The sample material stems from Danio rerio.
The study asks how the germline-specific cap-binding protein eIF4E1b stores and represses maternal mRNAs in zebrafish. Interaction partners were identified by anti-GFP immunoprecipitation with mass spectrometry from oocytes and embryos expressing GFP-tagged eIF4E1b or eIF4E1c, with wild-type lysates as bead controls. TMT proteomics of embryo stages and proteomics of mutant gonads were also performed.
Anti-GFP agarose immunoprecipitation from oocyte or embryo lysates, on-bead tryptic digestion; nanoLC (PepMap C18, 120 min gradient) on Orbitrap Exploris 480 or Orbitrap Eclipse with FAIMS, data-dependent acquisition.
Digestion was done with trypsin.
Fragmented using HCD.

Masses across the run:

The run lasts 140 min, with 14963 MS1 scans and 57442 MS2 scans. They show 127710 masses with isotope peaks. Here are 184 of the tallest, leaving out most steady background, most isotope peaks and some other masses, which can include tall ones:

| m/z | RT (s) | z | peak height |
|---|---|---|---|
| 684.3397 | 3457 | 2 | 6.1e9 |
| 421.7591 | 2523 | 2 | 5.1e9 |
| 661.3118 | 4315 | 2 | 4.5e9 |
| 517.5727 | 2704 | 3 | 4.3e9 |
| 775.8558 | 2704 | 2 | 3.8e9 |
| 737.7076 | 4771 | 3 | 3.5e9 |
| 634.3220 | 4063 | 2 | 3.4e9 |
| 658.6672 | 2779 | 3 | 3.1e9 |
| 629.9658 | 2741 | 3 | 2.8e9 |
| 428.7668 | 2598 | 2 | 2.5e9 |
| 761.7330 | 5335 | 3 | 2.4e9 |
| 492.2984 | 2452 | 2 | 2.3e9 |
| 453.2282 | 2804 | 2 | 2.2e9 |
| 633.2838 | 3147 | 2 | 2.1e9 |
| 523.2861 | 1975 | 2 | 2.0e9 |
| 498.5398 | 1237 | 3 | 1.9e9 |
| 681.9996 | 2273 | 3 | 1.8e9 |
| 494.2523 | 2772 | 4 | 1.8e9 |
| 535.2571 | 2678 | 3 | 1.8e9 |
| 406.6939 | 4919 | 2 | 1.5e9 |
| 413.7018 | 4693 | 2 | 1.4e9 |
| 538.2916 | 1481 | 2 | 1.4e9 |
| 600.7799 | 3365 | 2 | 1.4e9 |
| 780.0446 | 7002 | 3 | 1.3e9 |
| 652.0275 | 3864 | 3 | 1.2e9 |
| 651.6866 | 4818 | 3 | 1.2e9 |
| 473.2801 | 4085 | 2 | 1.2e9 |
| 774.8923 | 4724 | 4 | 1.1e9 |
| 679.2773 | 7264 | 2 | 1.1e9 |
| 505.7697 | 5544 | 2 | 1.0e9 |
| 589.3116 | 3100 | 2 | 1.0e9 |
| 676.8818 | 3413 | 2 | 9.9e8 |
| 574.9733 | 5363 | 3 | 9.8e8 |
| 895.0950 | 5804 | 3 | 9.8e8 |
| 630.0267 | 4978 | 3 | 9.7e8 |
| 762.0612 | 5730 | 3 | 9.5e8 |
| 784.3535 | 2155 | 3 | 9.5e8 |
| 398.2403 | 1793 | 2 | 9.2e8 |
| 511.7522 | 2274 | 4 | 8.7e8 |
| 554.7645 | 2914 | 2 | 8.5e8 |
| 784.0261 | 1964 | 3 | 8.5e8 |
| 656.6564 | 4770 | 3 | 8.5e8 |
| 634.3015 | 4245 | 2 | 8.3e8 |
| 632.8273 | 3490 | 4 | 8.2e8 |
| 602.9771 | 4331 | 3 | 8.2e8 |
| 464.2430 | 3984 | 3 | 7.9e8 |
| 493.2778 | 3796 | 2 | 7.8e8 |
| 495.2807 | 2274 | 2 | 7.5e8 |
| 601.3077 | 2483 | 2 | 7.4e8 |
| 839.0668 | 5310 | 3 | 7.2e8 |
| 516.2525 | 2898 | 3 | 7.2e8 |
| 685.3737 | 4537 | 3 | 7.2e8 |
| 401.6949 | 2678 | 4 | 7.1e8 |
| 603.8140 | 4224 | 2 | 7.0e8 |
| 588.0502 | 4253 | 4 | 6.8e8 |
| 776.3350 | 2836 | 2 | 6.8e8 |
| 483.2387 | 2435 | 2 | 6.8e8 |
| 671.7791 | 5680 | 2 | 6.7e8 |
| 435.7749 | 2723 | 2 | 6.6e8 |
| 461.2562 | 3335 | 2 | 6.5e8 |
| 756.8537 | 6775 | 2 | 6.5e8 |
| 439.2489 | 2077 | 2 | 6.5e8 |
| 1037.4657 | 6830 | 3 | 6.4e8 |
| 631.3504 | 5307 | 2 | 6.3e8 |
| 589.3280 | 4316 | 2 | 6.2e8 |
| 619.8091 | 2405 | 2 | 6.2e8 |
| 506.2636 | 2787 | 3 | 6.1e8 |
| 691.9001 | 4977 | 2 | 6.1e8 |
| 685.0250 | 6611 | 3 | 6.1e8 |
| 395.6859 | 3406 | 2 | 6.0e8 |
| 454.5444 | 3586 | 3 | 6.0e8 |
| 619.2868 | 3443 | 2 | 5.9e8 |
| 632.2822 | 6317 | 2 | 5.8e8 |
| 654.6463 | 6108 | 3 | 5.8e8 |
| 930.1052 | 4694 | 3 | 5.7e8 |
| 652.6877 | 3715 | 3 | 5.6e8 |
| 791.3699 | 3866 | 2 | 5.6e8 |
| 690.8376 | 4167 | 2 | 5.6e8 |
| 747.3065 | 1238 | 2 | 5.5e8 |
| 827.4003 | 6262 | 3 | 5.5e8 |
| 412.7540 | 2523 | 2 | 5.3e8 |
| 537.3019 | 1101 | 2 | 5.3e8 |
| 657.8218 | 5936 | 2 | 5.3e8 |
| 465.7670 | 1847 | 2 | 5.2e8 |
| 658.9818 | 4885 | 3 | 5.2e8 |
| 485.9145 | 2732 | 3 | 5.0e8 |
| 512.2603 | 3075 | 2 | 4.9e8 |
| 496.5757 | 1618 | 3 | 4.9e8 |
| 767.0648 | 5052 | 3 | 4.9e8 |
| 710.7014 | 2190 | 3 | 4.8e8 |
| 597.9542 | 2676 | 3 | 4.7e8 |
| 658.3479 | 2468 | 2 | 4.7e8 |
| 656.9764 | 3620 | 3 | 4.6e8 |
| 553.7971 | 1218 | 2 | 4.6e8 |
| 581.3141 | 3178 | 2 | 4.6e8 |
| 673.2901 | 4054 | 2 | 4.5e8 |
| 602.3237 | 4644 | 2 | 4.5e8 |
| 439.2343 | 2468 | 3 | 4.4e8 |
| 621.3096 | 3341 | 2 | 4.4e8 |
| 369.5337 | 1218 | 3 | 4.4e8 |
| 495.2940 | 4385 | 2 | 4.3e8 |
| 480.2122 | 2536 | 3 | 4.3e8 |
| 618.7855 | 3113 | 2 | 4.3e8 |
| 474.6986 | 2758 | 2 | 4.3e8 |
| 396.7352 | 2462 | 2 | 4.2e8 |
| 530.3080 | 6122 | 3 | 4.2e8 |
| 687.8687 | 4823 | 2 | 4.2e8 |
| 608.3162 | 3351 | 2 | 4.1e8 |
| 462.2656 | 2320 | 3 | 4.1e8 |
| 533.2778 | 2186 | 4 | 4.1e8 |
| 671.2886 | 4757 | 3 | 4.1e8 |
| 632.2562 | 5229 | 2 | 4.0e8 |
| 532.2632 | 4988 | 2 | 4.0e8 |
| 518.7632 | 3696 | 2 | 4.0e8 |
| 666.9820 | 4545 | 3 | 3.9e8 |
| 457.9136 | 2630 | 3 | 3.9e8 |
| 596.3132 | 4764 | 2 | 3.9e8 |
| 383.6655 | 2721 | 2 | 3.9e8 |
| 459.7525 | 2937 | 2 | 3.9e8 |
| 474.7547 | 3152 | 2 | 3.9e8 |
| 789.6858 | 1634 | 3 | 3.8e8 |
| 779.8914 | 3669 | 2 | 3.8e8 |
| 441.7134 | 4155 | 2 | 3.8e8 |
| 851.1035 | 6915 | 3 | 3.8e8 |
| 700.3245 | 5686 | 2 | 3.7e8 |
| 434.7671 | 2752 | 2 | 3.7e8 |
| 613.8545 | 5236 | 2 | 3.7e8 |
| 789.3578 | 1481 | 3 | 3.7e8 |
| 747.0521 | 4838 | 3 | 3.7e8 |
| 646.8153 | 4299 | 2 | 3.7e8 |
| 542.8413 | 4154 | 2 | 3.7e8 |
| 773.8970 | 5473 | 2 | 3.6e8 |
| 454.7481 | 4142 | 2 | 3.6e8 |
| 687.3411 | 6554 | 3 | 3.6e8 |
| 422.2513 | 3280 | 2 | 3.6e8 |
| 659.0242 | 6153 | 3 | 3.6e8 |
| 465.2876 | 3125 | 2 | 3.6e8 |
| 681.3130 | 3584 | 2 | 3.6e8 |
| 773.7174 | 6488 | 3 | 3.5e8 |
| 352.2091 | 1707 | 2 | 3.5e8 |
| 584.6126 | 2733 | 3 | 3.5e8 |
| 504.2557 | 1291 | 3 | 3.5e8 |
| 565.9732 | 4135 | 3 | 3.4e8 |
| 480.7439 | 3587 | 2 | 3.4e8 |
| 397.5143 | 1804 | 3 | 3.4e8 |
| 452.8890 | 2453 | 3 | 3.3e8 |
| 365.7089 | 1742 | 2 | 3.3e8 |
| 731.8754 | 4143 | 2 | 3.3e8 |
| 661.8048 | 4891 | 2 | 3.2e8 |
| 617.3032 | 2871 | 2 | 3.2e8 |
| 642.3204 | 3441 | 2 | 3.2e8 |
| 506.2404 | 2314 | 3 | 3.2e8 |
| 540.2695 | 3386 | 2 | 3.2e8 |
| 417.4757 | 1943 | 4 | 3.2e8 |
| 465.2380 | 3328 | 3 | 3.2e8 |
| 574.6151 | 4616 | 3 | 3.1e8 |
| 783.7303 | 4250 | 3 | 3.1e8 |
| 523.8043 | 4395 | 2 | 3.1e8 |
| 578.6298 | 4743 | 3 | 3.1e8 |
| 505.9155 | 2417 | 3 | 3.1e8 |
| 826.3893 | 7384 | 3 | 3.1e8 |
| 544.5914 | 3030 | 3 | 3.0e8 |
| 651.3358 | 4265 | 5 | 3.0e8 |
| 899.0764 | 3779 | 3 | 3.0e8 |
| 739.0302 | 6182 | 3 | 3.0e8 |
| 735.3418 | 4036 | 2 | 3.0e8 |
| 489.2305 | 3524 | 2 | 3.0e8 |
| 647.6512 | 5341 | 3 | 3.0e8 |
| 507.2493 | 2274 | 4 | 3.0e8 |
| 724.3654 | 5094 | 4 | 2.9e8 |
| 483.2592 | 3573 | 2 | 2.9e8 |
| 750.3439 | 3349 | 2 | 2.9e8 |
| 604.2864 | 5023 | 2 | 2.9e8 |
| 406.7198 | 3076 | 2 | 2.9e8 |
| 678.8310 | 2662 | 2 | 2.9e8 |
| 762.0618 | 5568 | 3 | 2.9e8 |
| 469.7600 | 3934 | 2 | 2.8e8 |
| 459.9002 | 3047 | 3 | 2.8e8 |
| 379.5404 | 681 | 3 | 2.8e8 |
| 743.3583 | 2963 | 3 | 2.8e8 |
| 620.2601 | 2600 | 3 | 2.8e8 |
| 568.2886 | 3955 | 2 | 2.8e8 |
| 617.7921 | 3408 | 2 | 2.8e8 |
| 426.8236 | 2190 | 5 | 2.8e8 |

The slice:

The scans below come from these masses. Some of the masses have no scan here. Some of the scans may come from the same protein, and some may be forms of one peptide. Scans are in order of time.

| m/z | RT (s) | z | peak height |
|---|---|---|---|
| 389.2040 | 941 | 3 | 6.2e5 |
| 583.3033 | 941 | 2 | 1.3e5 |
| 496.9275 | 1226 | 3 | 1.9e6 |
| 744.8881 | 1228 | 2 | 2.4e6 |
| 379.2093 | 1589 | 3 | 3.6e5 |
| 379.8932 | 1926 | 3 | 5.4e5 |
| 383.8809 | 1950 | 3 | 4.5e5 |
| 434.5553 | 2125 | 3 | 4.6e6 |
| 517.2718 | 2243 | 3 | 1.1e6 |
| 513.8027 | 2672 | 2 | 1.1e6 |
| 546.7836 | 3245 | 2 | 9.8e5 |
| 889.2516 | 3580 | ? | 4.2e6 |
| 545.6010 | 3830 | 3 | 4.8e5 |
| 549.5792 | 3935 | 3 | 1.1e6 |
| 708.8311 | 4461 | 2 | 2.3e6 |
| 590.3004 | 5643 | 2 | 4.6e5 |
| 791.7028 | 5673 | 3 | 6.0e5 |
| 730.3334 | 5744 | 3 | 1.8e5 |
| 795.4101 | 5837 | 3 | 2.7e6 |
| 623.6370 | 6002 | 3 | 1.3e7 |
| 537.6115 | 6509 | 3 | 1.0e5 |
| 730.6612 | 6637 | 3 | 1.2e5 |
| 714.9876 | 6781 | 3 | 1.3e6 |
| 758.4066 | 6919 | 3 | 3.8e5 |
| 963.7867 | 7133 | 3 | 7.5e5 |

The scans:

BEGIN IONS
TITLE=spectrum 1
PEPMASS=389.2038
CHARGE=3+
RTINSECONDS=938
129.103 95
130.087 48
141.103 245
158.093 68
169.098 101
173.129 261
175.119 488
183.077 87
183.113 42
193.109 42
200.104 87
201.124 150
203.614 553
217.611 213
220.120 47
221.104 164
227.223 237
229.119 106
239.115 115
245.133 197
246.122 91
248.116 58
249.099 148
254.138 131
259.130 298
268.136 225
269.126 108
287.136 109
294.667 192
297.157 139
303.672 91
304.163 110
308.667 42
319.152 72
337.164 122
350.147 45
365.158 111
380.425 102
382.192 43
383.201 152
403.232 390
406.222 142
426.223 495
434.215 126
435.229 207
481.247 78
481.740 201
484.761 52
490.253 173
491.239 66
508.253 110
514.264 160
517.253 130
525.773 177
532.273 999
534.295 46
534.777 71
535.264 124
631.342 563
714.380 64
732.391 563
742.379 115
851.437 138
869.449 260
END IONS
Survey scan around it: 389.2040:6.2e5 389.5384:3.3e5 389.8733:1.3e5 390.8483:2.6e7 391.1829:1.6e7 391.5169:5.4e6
Fragment annotation:
y1+: 175.119
y2+: 304.163
y3+: 403.232
y4+: 532.273
y5+: 631.342
y6+: 732.391
y7+: 869.449
y7++: 435.229
y9++: 534.777
b2+: 169.098
b3+: 297.157
b4+: 434.215
b4++: 217.611
b5+: 535.264
b5++: 268.136
b7++: 382.192
y1-NH3+: 158.093
y2-NH3+: 287.136
y4-H2O+: 514.264
y6-H2O+: 714.380
y7-H2O+: 851.437
y7-H2O++: 426.223
y8-H2O++: 490.253
y9-H2O++: 525.773
b5-H2O+: 517.253
b5-H2O++: 259.130
b6-H2O++: 308.667
a2+: 141.103
a4+: 406.222
prec-H2O+++: 383.201
int. TV-CO: 173.129
int. TV-H2O: 183.113
int. AQ: 200.104
int. TV: 201.124
int. HT-H2O: 221.104
int. VE: 229.119
int. HT: 239.115
int. AQH: 337.164
Match: PAQHTVEVER
How sure: 0.99
Alternatives: none found

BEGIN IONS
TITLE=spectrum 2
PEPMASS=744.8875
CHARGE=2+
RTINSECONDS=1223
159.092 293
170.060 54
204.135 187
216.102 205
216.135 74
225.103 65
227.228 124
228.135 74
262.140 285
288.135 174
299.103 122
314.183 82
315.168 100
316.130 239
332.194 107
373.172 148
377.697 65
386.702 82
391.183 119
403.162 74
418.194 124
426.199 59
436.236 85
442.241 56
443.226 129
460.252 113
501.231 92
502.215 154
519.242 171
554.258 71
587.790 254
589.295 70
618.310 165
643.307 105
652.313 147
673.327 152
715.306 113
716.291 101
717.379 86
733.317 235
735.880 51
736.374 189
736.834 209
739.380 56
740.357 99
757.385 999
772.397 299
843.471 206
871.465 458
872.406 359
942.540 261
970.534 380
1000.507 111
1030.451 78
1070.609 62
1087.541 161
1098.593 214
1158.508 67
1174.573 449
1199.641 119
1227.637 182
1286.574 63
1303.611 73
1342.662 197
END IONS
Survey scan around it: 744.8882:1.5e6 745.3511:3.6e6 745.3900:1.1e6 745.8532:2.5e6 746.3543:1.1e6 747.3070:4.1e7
Fragment annotation:
y2+: 262.140
y3+: 391.183
y4+: 519.242
y5+: 618.310
y6+: 717.379
b6+: 673.327
b7+: 772.397
b7++: 386.702
b8+: 871.465
b8++: 436.236
b9+: 970.534
b10+: 1098.593
b11+: 1227.637
b12+: 1342.662
y3-H2O+: 373.172
y4-H2O+: 501.231
y4-NH3+: 502.215
b7-H2O++: 377.697
a8+: 843.471
a9+: 942.540
a11+: 1199.641
prec-H2O++: 735.880
prec-NH3++: 736.374
int. NTV: 315.168
Match: REATNTVVVQEDK
How sure: 0.99
Alternatives: none found
Probably co-isolated: WESSKDPAEQQGK (2+), giving y2+ 204.135, b2+ 316.130, y3+ 332.194, b3+ 403.162, y4+ 460.252, y5+ 589.295, b6+ 733.317, y7+ 757.385, y9+ 1000.507, b9+ 1030.451, y10+ 1087.541, b10+ 1158.508, y11+ 1174.573, b11+ 1286.574, y12+ 1303.611

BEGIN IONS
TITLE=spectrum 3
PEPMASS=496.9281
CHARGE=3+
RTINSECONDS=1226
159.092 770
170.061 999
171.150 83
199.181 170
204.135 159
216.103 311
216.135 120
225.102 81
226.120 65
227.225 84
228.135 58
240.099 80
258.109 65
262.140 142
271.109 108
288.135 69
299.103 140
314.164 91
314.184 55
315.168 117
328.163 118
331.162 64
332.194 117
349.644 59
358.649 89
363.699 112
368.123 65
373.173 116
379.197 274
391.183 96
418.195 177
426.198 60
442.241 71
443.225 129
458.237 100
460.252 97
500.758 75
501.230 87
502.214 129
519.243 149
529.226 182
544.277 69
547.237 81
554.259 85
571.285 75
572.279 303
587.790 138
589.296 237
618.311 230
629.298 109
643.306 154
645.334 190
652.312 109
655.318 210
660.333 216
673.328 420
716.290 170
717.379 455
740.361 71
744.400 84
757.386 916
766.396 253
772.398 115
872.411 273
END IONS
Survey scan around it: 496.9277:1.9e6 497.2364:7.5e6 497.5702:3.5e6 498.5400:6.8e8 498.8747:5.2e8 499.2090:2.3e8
Same neutral mass as scan 2, in a different charge state and at about the same time. Recurring here: scan 2's b6+, b7+, y2+, y3+, y4+, y5+ and y6+.
Fragment annotation:
y2+: 262.140
y3+: 391.183
y4+: 519.243
y5+: 618.311
y6+: 717.379
b4+: 458.237
b5+: 572.279
b6+: 673.328
b7+: 772.398
y3-H2O+: 373.173
y4-H2O+: 501.230
y4-NH3+: 502.214
b6-H2O+: 655.318
b6-H2O++: 328.163
a6+: 645.334
a7+: 744.400
int. NTV: 315.168
Match: REATNTVVVQEDK
How sure: 0.99
Alternatives: none found
Probably co-isolated: WESSKDPAEQQGK (3+), giving y2+ 204.135, y3+ 332.194, y4+ 460.252, y5+ 589.296, y6+ 660.333, y7+ 757.386, y8+ 872.411

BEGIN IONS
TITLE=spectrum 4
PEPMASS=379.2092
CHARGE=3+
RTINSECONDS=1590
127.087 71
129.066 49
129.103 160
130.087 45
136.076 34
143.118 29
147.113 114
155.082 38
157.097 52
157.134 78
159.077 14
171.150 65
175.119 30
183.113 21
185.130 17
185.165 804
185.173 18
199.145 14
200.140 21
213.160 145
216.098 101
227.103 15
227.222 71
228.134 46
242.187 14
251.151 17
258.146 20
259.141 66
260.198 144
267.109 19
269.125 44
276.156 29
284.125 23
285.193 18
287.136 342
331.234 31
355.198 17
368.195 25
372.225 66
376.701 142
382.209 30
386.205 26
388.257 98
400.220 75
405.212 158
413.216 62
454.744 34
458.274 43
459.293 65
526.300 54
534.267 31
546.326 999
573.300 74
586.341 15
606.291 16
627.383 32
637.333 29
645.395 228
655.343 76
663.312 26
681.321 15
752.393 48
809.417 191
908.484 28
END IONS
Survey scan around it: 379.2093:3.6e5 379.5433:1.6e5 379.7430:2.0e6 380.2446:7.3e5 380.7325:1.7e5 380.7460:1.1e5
Fragment annotation:
y1+: 147.113
y2+: 276.156
y3+: 413.216
y4+: 526.300
y5+: 655.343
y6+: 752.393
y6++: 376.701
y7+: 809.417
y7++: 405.212
y8+: 908.484
y8++: 454.744
b2+: 129.066
b3+: 228.134
y1-H2O+: 129.103
y1-NH3+: 130.087
y2-H2O+: 258.146
y5-H2O+: 637.333
a3+: 200.140
int. GPE: 284.125
int. PELHE: 606.291
Match: AGVVGPELHEK
How sure: 0.99
Alternatives: none found

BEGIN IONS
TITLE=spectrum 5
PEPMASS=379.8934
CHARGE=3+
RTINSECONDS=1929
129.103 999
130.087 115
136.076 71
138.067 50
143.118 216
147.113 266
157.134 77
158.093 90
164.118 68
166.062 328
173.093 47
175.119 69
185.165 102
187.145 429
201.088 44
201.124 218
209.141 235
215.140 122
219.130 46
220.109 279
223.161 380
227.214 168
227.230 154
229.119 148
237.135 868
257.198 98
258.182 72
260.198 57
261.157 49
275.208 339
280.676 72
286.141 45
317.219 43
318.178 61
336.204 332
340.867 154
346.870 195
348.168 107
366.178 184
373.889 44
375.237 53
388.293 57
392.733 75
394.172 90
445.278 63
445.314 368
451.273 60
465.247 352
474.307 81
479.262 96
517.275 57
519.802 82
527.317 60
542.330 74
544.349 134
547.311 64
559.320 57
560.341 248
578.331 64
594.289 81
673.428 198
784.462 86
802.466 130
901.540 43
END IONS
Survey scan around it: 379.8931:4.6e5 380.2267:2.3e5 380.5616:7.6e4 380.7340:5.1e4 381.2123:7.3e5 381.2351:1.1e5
Fragment annotation:
y1+: 147.113
y2+: 275.208
y3+: 388.293
y4+: 445.314
y4++: 223.161
y5+: 560.341
y5++: 280.676
y6+: 673.428
y7+: 802.466
y8+: 901.540
y8++: 451.273
y9++: 519.802
y9+++: 346.870
b2+: 237.135
b3+: 336.204
b4+: 465.247
b5+: 578.331
y1-H2O+: 129.103
y1-NH3+: 130.087
y2-H2O+: 257.198
y2-NH3+: 258.182
y5-H2O+: 542.330
y7-H2O+: 784.462
y7-H2O++: 392.733
a2+: 209.141
prec-H2O+++: 373.889
int. VE-CO: 201.124
int. VE: 229.119
int. LDG: 286.141
int. HVE-H2O: 348.168
int. HVE: 366.178
int. HVEL: 479.262
Match: VHVELDGIKK
How sure: 0.99
Alternatives: none found

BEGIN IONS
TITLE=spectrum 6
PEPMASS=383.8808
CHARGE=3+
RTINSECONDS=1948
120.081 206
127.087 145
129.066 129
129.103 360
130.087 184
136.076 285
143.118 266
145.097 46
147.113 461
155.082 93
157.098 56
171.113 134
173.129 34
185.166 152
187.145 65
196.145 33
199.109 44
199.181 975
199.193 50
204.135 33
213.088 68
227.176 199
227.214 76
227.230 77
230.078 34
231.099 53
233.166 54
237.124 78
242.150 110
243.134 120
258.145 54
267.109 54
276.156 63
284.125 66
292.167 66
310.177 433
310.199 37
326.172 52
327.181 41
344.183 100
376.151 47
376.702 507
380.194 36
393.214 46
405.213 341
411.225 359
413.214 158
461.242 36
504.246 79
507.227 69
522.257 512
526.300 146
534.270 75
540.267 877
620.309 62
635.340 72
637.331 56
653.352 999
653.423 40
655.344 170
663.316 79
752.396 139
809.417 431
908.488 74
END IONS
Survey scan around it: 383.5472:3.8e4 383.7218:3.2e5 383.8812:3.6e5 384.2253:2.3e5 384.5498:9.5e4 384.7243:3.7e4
Fragment annotation:
y1+: 147.113
y2+: 276.156
y3+: 413.214
y4+: 526.300
y5+: 655.344
y6+: 752.396
y6++: 376.702
y7+: 809.417
y7++: 405.213
y8+: 908.488
b2+: 129.066
b3+: 242.150
y1-H2O+: 129.103
y1-NH3+: 130.087
y2-H2O+: 258.145
y5-H2O+: 637.331
int. GPE: 284.125
int. ELH: 380.194
Match: AGIVGPELHEK
How sure: 0.99
Alternatives: none found

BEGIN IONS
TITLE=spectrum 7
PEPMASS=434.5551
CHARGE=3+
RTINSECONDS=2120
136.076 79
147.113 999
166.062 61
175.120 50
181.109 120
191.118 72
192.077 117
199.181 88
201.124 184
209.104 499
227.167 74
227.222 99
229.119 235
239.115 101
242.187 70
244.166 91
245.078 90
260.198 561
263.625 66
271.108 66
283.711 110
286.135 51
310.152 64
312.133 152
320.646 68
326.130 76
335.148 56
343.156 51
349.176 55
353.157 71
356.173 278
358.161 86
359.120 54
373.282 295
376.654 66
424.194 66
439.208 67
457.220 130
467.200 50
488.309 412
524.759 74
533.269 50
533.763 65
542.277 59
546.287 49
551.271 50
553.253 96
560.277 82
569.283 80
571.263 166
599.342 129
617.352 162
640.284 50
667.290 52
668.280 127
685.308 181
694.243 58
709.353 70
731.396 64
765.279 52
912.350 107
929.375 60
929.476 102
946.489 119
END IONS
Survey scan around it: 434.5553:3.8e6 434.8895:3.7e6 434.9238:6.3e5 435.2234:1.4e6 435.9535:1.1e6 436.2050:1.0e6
Fragment annotation:
y1+: 147.113
y2+: 260.198
y3+: 373.282
y4+: 488.309
y5+: 617.352
y6+: 731.396
y8+: 946.489
y9++: 542.277
b3+: 356.173
b4+: 457.220
b5+: 571.263
b5++: 286.135
b6+: 685.308
b6++: 343.156
b8+: 929.375
y2-H2O+: 242.187
y5-H2O+: 599.342
y9-H2O++: 533.269
y9-NH3++: 533.763
y10-NH3++: 569.283
b4-H2O+: 439.208
b5-H2O+: 553.253
b6-H2O+: 667.290
b6-NH3+: 668.280
b8-NH3+: 912.350
a2+: 191.118
int. AH-CO: 181.109
int. DL-CO: 201.124
int. AH: 209.104
int. DL: 229.119
int. HT: 239.115
int. ED: 245.078
int. AHT: 310.152
int. HTN-H2O: 335.148
int. HTN: 353.157
int. EDL: 358.161
int. NED: 359.120
int. AHTN: 424.194
int. HTNN: 467.200
Match: FAHTNNEDLLK
How sure: 0.99
Alternatives: none found

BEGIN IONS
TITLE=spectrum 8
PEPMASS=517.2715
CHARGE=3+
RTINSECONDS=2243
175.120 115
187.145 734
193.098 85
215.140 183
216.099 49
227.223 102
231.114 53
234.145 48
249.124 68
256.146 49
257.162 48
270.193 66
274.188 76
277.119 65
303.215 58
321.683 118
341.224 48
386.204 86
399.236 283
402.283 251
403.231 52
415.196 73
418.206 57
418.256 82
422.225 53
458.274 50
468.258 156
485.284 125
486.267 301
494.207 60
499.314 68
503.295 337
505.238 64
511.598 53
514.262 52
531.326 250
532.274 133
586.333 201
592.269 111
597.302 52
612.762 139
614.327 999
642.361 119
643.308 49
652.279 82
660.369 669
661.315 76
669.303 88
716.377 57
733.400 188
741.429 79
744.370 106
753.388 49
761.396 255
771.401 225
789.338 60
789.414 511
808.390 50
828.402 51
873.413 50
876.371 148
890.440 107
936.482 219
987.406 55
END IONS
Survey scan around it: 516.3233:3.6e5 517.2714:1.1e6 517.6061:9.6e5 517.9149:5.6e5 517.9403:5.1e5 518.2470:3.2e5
Fragment annotation:
y2+: 303.215
y3+: 402.283
y4+: 531.326
y5+: 660.369
y6+: 789.414
y7+: 936.482
b2+: 270.193
b3+: 399.236
b4+: 486.267
b5+: 614.327
b6+: 761.396
b7+: 890.440
y4-H2O++: 257.162
y5-H2O+: 642.361
y5-H2O++: 321.683
y6-H2O+: 771.401
y6-H2O++: 386.204
b4-H2O+: 468.258
b5-NH3+: 597.302
b6-NH3+: 744.370
b7-NH3+: 873.413
a4+: 458.274
a5+: 586.333
a6+: 733.400
prec-NH3+++: 511.598
int. SQ: 216.099
int. FE-CO: 249.124
int. FE: 277.119
int. EEVR: 514.262
Match: RLESQFEEEVRK
How sure: 0.99
Alternatives: none found
Probably co-isolated: TLIGYQSHDDTSSK (3+), giving b2+ 215.140, y2+ 234.145, y4+ 422.225, y6+ 652.279, y7+ 789.338, y8+ 876.371

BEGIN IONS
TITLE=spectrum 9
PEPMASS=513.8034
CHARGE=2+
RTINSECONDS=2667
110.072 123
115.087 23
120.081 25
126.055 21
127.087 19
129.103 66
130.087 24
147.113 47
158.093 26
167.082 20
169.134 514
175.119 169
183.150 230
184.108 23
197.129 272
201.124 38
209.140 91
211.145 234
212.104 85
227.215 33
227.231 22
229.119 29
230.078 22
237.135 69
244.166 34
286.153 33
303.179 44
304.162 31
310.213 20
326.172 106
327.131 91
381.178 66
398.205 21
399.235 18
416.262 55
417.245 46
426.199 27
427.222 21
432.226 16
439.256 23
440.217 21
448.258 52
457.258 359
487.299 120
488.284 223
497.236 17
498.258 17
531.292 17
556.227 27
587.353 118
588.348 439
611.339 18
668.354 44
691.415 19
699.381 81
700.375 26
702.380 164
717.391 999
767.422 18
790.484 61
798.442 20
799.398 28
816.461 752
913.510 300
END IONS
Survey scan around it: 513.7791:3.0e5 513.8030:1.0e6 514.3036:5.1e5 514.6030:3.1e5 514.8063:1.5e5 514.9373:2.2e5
Fragment annotation:
y1+: 175.119
y2+: 303.179
y3+: 416.262
y4+: 487.299
y5+: 588.348
y6+: 717.391
y7+: 816.461
y8+: 913.510
y8++: 457.258
b2+: 211.145
b3+: 310.213
b4+: 439.256
b6+: 611.339
y1-NH3+: 158.093
y2-NH3+: 286.153
y3-NH3+: 399.235
y6-H2O+: 699.381
y7-H2O+: 798.442
y8-H2O++: 448.258
a2+: 183.150
int. PV-CO: 169.134
int. PV: 197.129
int. VE-CO: 201.124
int. VE: 229.119
int. PVE: 326.172
int. PVET: 427.222
int. PVETA: 498.258
Match: LPVETAIQR
How sure: 0.99
Alternatives: none found

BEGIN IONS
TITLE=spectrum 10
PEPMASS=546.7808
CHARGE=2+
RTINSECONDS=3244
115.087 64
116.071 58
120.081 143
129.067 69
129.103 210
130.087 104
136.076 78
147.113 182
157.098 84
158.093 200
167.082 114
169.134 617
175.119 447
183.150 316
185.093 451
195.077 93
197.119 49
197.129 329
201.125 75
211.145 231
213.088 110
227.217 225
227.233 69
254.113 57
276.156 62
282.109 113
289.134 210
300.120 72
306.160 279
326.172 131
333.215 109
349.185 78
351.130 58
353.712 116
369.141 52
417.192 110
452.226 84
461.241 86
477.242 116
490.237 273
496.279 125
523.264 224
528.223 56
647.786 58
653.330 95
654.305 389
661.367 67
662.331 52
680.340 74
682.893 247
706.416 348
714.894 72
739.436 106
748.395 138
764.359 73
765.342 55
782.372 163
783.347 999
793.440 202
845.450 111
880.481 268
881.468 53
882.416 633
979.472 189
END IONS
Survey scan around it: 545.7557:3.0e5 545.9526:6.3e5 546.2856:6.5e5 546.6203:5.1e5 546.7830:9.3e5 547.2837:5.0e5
Fragment annotation:
y1+: 175.119
y3+: 452.226
y4+: 523.264
y5+: 654.305
y6+: 783.347
y7+: 882.416
y8+: 979.472
y8++: 490.237
b2+: 211.145
y1-NH3+: 158.093
y6-H2O+: 765.342
a2+: 183.150
int. PVE: 326.172
immonium Y: 136.076
Match: LPVEMAYNR
How sure: 0.99
Alternatives: none found

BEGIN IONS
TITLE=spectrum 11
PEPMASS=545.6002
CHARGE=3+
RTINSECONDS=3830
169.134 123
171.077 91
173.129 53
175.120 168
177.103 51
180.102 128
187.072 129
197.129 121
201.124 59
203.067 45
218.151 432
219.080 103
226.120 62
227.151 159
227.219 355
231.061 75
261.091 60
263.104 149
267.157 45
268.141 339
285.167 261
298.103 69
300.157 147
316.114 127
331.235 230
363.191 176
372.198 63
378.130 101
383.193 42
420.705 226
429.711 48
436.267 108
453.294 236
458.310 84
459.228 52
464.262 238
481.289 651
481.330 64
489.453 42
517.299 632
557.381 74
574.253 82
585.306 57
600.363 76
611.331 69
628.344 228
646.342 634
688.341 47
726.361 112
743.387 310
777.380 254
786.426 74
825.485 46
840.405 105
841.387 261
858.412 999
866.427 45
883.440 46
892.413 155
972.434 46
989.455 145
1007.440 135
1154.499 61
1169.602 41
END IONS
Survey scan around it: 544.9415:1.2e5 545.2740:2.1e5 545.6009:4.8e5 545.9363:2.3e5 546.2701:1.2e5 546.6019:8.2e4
Fragment annotation:
y2+: 218.151
y3+: 331.235
y5+: 517.299
y6+: 646.342
y7+: 777.380
y8+: 892.413
y9+: 1007.440
y10+: 1154.499
b2+: 285.167
b4+: 481.289
b6+: 743.387
b6++: 372.198
b7+: 858.412
b7++: 429.711
b8+: 989.455
y2-NH3+: 201.124
b2-H2O+: 267.157
b2-NH3+: 268.141
b4-NH3+: 464.262
b5-NH3+: 611.331
b6-NH3+: 726.361
b6-H2O++: 363.191
b7-H2O+: 840.405
b7-NH3+: 841.387
b7-H2O++: 420.705
b8-NH3+: 972.434
a4+: 453.294
int. PV-CO: 169.134
int. EG: 187.072
int. PV: 197.129
int. DD-CO: 203.067
int. DD: 231.061
int. ME: 261.091
int. FD: 263.104
int. EGE-H2O: 298.103
int. GEL: 300.157
int. EGE: 316.114
int. FDD: 378.130
int. PVFD: 459.228
int. PVFDD: 574.253
Match: QRPVFDDMEGELAK
How sure: 0.99
Alternatives: none found

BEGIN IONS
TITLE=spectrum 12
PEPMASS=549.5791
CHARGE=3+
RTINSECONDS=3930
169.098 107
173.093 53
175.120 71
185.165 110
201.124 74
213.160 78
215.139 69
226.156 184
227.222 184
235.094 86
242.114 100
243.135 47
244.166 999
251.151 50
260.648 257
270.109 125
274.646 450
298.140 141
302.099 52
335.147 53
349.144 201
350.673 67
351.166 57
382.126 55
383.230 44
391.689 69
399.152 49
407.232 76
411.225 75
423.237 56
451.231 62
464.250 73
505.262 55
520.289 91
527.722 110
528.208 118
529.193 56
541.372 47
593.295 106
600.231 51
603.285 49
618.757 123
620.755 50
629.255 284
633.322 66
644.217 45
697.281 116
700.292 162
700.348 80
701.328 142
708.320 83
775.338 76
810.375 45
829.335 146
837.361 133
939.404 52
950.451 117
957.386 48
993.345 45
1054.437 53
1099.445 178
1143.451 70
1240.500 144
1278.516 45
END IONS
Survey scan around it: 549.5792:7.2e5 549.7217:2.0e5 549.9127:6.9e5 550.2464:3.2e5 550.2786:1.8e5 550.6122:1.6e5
Fragment annotation:
y2+: 244.166
y3+: 407.232
y4+: 464.250
y5+: 593.295
y6+: 708.320
y7+: 837.361
y8+: 950.451
y9+: 1099.445
y10++: 618.757
y13++: 775.338
b2+: 169.098
b3+: 298.140
b4+: 411.225
b5++: 274.646
b6+: 697.281
b6++: 349.144
b8+: 939.404
b9+: 1054.437
b9++: 527.722
b11+: 1240.500
b11++: 620.755
y2-H2O+: 226.156
a4+: 383.230
int. EL-CO: 215.139
int. EL: 243.135
int. LH: 251.151
int. DEG: 302.099
int. AELH: 451.231
int. ELHC[+45.9877]: 529.193
Match: PAELHC[+45.9877]LEDEGYPK
How sure: 0.90
Alternatives: none found

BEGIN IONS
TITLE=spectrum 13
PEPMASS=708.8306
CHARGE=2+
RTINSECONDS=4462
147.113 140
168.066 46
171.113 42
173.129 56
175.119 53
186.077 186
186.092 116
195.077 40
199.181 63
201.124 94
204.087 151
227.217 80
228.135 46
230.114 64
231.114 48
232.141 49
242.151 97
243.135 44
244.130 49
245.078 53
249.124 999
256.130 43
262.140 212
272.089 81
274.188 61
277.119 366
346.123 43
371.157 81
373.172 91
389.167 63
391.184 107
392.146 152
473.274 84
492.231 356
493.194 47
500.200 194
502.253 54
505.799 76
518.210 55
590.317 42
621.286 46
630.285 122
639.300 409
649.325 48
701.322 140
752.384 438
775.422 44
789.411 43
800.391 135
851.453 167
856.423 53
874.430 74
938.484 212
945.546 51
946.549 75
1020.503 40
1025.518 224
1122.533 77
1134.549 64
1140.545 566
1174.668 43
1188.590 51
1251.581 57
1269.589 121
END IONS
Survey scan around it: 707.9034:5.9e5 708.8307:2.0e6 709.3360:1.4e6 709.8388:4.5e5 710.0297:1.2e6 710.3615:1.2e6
Fragment annotation:
y1+: 147.113
y2+: 262.140
y3+: 391.184
y4+: 492.231
y5+: 639.300
y6+: 752.384
y7+: 851.453
y8+: 938.484
y9+: 1025.518
y10+: 1140.545
y11+: 1269.589
b2+: 277.119
b3+: 392.146
y2-H2O+: 244.130
y3-H2O+: 373.172
y5-H2O+: 621.286
y10-H2O+: 1122.533
y11-H2O+: 1251.581
a2+: 249.124
int. ED: 245.078
int. TED: 346.123
int. DSSV: 389.167
int. FTED: 493.194
Match: FEDSSVLFTEDK
How sure: 0.99
Alternatives: none found

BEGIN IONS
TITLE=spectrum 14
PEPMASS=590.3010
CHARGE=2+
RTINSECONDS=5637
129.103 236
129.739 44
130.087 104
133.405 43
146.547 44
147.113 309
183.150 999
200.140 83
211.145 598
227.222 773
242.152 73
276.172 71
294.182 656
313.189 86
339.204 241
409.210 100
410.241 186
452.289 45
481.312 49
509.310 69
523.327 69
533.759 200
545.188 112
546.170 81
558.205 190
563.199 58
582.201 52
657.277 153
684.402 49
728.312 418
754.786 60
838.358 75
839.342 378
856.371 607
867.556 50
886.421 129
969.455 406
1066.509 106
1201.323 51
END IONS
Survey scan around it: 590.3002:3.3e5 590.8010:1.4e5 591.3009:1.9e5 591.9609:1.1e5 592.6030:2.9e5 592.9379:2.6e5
Fragment annotation:
y1+: 147.113
y2+: 294.182
y3+: 409.210
y4+: 558.205
y5+: 657.277
y6+: 728.312
y7+: 856.371
y8+: 969.455
y9+: 1066.509
y9++: 533.759
b2+: 211.145
b4+: 452.289
b5+: 523.327
b8+: 886.421
y1-H2O+: 129.103
y1-NH3+: 130.087
y2-H2O+: 276.172
y7-H2O+: 838.358
y7-NH3+: 839.342
a2+: 183.150
int. IQ: 242.152
int. IQA: 313.189
int. PIQ: 339.204
int. PIQA: 410.241
int. PIQAV: 509.310
Match: LPIQAVC[+45.9877]DFK
How sure: 0.90
Alternatives: none found

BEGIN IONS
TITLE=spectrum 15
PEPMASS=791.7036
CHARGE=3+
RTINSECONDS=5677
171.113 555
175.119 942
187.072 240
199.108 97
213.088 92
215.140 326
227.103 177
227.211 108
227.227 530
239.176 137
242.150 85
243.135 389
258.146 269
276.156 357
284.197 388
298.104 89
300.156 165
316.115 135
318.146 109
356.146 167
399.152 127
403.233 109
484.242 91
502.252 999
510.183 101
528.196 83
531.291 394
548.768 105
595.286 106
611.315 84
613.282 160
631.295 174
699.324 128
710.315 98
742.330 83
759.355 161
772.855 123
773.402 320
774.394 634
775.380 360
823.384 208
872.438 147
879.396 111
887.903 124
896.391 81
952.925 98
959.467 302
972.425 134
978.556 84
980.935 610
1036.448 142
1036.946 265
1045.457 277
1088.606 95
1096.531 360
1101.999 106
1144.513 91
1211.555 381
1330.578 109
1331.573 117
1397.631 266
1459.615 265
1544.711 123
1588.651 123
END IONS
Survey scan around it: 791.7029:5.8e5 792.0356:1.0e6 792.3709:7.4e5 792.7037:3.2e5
Fragment annotation:
y2+: 276.156
y4+: 502.252
y5+: 631.295
y6+: 759.355
y7+: 872.438
y8+: 959.467
y9+: 1096.531
y9++: 548.768
y10+: 1211.555
y11+: 1397.631
y11++: 699.324
y12+: 1544.711
y12++: 772.855
y13++: 823.384
y14++: 887.903
y16++: 980.935
y17++: 1045.457
y18++: 1101.999
b2+: 171.113
b3+: 284.197
y2-H2O+: 258.146
y4-H2O+: 484.242
y5-H2O+: 613.282
y6-NH3+: 742.330
y14-NH3++: 879.396
y16-NH3++: 972.425
y17-H2O++: 1036.448
y17-NH3++: 1036.946
int. EG: 187.072
int. EP-CO: 199.108
int. LE-CO: 215.140
int. EP: 227.103
int. LQ: 242.150
int. LE: 243.135
int. EGE-H2O: 298.104
int. LEG: 300.156
int. EGE: 316.115
int. EPE: 356.146
Match: GLLEGEETFWDHSLQEPEEK
How sure: 0.99
Alternatives: none found

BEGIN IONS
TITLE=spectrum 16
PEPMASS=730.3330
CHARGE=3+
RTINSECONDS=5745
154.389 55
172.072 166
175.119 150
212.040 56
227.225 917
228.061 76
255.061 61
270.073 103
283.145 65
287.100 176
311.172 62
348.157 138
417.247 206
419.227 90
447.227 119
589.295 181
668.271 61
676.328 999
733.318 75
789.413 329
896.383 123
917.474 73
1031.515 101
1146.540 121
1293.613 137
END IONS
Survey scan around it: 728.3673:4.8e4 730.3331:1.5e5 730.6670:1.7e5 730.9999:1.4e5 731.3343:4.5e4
Fragment annotation:
y1+: 175.119
y3+: 417.247
y5+: 589.295
y6+: 676.328
y7+: 789.413
y8+: 917.474
y9+: 1031.515
y10+: 1146.540
y11+: 1293.613
b2+: 172.072
b3+: 287.100
b7+: 733.318
b8+: 896.383
b3-NH3+: 270.073
int. PSY: 348.157
int. PSYV: 447.227
Match: NGDPSYVYFDNQISGDLER
How sure: 0.99
Alternatives: none found

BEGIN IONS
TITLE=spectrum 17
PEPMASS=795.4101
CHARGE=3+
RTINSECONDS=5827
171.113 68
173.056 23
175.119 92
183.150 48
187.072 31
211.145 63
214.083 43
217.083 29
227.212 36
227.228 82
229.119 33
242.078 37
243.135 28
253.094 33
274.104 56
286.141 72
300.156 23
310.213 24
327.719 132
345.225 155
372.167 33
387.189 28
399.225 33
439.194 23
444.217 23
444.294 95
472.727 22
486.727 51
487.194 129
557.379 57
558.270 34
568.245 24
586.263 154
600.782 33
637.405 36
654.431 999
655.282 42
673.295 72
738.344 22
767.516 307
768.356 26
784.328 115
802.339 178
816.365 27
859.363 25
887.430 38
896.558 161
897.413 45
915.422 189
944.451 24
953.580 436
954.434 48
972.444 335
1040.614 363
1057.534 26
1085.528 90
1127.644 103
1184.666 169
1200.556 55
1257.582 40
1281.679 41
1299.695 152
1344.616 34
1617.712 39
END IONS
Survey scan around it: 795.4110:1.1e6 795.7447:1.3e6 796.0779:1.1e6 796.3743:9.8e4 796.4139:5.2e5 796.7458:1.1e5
Fragment annotation:
y1+: 175.119
y3+: 345.225
y4+: 444.294
y5+: 557.379
y6+: 654.431
y6++: 327.719
y7+: 767.516
y8+: 896.558
y9+: 953.580
y10+: 1040.614
y11+: 1127.644
y12+: 1184.666
y13+: 1299.695
b3+: 372.167
b4+: 487.194
b5+: 586.263
b6+: 673.295
b7+: 802.339
b8+: 915.422
b9+: 972.444
b9++: 486.727
b10+: 1085.528
b11+: 1200.556
b11++: 600.782
b12+: 1257.582
b13+: 1344.616
b16+: 1617.712
y6-NH3+: 637.405
y13-H2O+: 1281.679
b6-H2O+: 655.282
b7-H2O+: 784.328
b8-H2O+: 897.413
b9-H2O+: 954.434
a5+: 558.270
a8+: 887.430
a9+: 944.451
a10+: 1057.534
int. LG: 171.113
int. DG: 173.056
int. LP-CO: 183.150
int. GE: 187.072
int. LP: 211.145
int. SE: 217.083
int. LD: 229.119
int. EL: 243.135
int. HD: 253.094
int. SGE: 274.104
int. GLD: 286.141
int. ELG: 300.156
int. PLV: 310.213
int. SELG: 387.189
int. LGLD: 399.225
int. SHDV: 439.194
Match: FSHDVSELGLDGSSGELPLVGIR
How sure: 0.99
Alternatives: none found

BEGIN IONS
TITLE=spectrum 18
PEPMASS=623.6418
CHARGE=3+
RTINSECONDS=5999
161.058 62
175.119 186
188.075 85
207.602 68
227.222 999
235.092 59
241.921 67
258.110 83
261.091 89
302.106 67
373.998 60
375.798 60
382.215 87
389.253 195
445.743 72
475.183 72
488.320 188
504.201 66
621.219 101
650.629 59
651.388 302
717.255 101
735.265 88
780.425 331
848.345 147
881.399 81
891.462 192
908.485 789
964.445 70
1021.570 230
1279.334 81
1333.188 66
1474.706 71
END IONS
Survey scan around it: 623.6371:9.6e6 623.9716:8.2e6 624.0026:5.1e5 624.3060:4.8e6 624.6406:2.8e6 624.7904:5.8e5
Fragment annotation:
y1+: 175.119
y3+: 389.253
y4+: 488.320
y5+: 651.388
y6+: 780.425
y7+: 908.485
y8+: 1021.570
b2+: 261.091
b6+: 621.219
b7+: 735.265
b8+: 848.345
y7-NH3+: 891.462
y7-H2O++: 445.743
b7-H2O+: 717.255
int. QE: 258.110
Match: MESASDNIIQEYVTLR
How sure: 0.99
Alternatives: none found

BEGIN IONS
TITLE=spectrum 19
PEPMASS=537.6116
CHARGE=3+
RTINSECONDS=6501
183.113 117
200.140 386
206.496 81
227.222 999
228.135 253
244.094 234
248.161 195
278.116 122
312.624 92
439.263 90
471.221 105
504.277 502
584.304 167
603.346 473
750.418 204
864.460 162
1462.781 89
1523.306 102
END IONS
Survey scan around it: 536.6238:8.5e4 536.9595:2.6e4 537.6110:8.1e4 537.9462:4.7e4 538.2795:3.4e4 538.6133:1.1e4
Fragment annotation:
y2+: 248.161
y5+: 504.277
y6+: 603.346
y7+: 750.418
y8+: 864.460
b2+: 228.135
b4+: 471.221
b5+: 584.304
a2+: 200.140
int. DQ: 244.094
int. YN: 278.116
Match: NLDQLYNFVNAATK
How sure: 0.99
Alternatives: none found

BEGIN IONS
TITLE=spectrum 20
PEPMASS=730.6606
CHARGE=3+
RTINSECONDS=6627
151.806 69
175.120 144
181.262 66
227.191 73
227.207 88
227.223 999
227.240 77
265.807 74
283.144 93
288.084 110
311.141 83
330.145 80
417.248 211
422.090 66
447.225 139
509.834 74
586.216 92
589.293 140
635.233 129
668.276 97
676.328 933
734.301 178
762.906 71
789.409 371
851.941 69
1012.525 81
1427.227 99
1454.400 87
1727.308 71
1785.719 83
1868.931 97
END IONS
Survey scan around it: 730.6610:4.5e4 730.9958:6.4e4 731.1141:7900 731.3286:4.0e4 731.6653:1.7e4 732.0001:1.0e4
Compared with scan 16, this peptide measures about 0.98 Da heavier. Recurring here: scan 16's y1+, y3+, y5+, y6+ and y7+. Moved by the same mass: scan 16's b3+ to 288.084, b7+ to 734.301.
Fragment annotation:
y1+: 175.120
y3+: 417.248
y5+: 589.293
y6+: 676.328
y7+: 789.409
b3+: 288.084
b6+: 635.233
b7+: 734.301
int. YF-CO: 283.144
int. YF: 311.141
int. PSYV: 447.225
Match: N(+0.98)GDPSYVYFDNQISGDLER
How sure: 0.85
Alternatives: none found

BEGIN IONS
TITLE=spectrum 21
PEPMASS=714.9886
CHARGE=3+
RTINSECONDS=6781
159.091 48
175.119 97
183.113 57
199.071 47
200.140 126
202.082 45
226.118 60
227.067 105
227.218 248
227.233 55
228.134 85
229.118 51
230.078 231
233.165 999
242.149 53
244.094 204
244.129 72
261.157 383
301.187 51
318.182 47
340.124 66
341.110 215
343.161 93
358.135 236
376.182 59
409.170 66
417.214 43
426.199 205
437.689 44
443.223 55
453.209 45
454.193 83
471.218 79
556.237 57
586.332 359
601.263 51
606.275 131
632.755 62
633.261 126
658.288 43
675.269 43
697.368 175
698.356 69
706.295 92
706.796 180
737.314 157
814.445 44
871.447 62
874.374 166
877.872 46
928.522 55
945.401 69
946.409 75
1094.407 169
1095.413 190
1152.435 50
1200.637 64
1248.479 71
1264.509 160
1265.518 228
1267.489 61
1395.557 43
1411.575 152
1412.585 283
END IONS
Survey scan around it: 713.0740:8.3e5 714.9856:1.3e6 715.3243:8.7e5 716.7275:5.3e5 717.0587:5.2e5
Fragment annotation:
y3+: 376.182
y5+: 606.275
y6+: 737.314
y7+: 874.374
y7++: 437.689
y8+: 945.401
y9+: 1094.407
y11+: 1264.509
y11++: 632.755
y12+: 1411.575
y12++: 706.295
b2+: 261.157
y2-NH3+: 244.129
b5-NH3+: 601.263
a2+: 233.165
int. IFG: 318.182
int. DNI: 343.161
int. QDN: 358.135
int. IQDN: 471.218
y11++ isotope: 633.261
y12++ isotope: 706.796
y8+ isotope: 946.409
y9+ isotope: 1095.413
y11+ isotope: 1265.518
y12+ isotope: 1412.585
Match: FIQDNIFGIC[+45.9877]AHMTEDNK picked at isotope +1
How sure: 0.90
Alternatives: none found

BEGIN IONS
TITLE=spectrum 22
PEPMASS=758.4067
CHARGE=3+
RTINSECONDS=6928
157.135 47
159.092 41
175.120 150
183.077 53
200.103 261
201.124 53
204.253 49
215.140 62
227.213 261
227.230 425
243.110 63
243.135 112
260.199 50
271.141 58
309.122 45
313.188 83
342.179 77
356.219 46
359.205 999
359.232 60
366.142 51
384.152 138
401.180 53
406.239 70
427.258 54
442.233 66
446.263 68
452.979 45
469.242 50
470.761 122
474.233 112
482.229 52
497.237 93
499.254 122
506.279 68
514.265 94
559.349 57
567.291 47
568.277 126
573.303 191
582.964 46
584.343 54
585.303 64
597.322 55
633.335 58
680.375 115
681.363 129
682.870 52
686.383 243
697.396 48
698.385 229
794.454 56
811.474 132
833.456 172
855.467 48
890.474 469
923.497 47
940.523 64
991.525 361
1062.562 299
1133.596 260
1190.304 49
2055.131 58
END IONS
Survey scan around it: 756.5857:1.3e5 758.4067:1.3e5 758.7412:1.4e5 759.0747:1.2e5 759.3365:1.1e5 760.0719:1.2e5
Fragment annotation:
y1+: 175.120
y3+: 359.205
y4+: 474.233
y5+: 573.303
y6+: 686.383
y7+: 833.456
y8+: 890.474
y9+: 991.525
y10+: 1062.562
y11+: 1133.596
b2+: 243.110
b4+: 401.180
b5+: 514.265
b6+: 585.303
b7+: 698.385
b8+: 811.474
b9+: 940.523
y3-NH3+: 342.179
b4-NH3+: 384.152
b5-NH3+: 497.237
b6-NH3+: 568.277
b7-H2O+: 680.375
b7-NH3+: 681.363
b8-NH3+: 794.454
b9-NH3+: 923.497
int. AQ: 200.103
int. LE-CO: 215.140
int. LE: 243.135
int. AQA: 271.141
int. LLE: 356.219
int. ALLE: 427.258
int. LEAQ: 442.233
Match: QNTGIALLEAQAATGFIVDPSR picked at isotope +1
How sure: 0.99
Alternatives: none found

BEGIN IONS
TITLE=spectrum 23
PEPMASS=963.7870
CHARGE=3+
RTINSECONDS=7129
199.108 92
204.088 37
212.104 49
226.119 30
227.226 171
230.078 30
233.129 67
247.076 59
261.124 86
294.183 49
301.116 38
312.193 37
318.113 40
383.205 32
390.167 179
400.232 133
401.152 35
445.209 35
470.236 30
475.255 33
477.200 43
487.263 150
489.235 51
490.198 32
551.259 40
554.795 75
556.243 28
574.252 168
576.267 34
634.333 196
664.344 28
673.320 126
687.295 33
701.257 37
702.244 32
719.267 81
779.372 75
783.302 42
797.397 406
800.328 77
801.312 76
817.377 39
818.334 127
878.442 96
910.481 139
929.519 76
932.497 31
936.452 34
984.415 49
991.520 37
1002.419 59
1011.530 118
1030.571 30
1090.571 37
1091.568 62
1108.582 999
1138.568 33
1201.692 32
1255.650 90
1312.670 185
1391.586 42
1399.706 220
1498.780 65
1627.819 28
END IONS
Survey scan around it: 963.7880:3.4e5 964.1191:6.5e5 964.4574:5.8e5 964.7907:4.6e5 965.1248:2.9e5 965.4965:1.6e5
Fragment annotation:
y4+: 400.232
y5+: 487.263
y6+: 634.333
y7+: 797.397
y8+: 910.481
y9+: 1011.530
y10+: 1108.582
y10++: 554.795
y11+: 1255.650
y12+: 1312.670
y13+: 1399.706
y14+: 1498.780
y15+: 1627.819
b2+: 247.076
b3+: 318.113
b5+: 490.198
b7+: 719.267
b8+: 818.334
b10+: 1002.419
b13+: 1391.586
y4-NH3+: 383.205
y5-NH3+: 470.236
y10-H2O+: 1090.571
b4-H2O+: 401.152
b7-H2O+: 701.257
b7-NH3+: 702.244
b8-H2O+: 800.328
b8-NH3+: 801.312
b10-H2O+: 984.415
int. PT: 199.108
int. PAG: 226.119
int. ND: 230.078
int. PY-CO: 233.129
int. PY: 261.124
int. PTI-H2O: 294.183
int. AND: 301.116
int. PTI: 312.193
int. PYE: 390.167
int. PSPY: 445.209
int. PTIY: 475.255
int. SPYE: 477.200
int. PYEV: 489.235
int. PSPYE: 574.252
int. PYEVS: 576.267
int. PSPYEV: 673.320
Match: MDATANDVPSPYEVSGFPTIYFSPAGR
How sure: 0.99
Alternatives: none found

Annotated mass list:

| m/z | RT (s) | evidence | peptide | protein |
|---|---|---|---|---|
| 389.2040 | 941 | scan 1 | PAQHTVEVER | plecb |
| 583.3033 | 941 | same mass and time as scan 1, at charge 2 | PAQHTVEVER | plecb |
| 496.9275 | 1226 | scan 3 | REATNTVVVQEDK | pdia3 |
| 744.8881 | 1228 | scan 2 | REATNTVVVQEDK | pdia3 |
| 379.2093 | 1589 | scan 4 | AGVVGPELHEK | plecb |
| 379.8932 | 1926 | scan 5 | VHVELDGIKK | plecb |
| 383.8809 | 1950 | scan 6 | AGIVGPELHEK | plecb |
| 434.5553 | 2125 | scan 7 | FAHTNNEDLLK | pdia3 |
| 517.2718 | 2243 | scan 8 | RLESQFEEEVRK | plecb |
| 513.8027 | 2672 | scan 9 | LPVETAIQR | plecb |
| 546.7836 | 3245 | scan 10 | LPVEMAYNR | plecb |
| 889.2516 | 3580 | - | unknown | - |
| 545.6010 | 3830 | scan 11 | QRPVFDDMEGELAK | plecb |
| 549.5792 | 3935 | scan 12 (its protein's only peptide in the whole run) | PAELHC[+45.9877]LEDEGYPK | jam3b (rests on one peptide) |
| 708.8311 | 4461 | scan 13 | FEDSSVLFTEDK | pdia3 |
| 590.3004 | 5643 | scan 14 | LPIQAVC[+45.9877]DFK | plecb |
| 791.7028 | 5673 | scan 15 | GLLEGEETFWDHSLQEPEEK | plecb |
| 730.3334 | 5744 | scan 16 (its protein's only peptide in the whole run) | NGDPSYVYFDNQISGDLER | jam3b (rests on one peptide) |
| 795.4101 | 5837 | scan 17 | FSHDVSELGLDGSSGELPLVGIR | pdia3 |
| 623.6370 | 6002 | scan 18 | MESASDNIIQEYVTLR | plecb |
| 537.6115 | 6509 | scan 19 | NLDQLYNFVNAATK | plecb |
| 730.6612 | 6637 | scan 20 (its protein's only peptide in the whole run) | N(+0.98)GDPSYVYFDNQISGDLER | jam3b (rests on one peptide) |
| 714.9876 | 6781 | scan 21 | FIQDNIFGIC[+45.9877]AHMTEDNK picked at isotope +1 | pdia3 |
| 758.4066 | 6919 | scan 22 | QNTGIALLEAQAATGFIVDPSR picked at isotope +1 | plecb |
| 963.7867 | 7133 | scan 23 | MDATANDVPSPYEVSGFPTIYFSPAGR | pdia3 |

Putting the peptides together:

- Scans 1, 4, 5, 6, 8, 9, 10, 11, 14, 15, 18, 19 and 22: 13 peptides of Plectin isoform X1 (plecb, A0A8M9PDC8). These scans cover residues 1388-1407, 1829-1838, 2014-2027, 2207-2216, 2436-2445, 2548-2561, 2711-2726, 3912-3923, 4472-4482, 4770-4791, 4803-4813, 4871-4879 and 5437-5445 of its 5908 residues.
- Scans 2, 3, 7, 13, 17, 21 and 23: 6 peptides of Protein disulfide-isomerase (pdia3, A0A8M1NXI0). These scans cover residues 174-184, 205-216, 225-242, 297-319, 424-450 and 472-484 of its 494 residues.
- Scans 12, 16 and 20: 2 peptides of Junctional adhesion molecule 3B (jam3b, A3KPA0). These scans cover residues 64-82 and 147-160 of its 302 residues.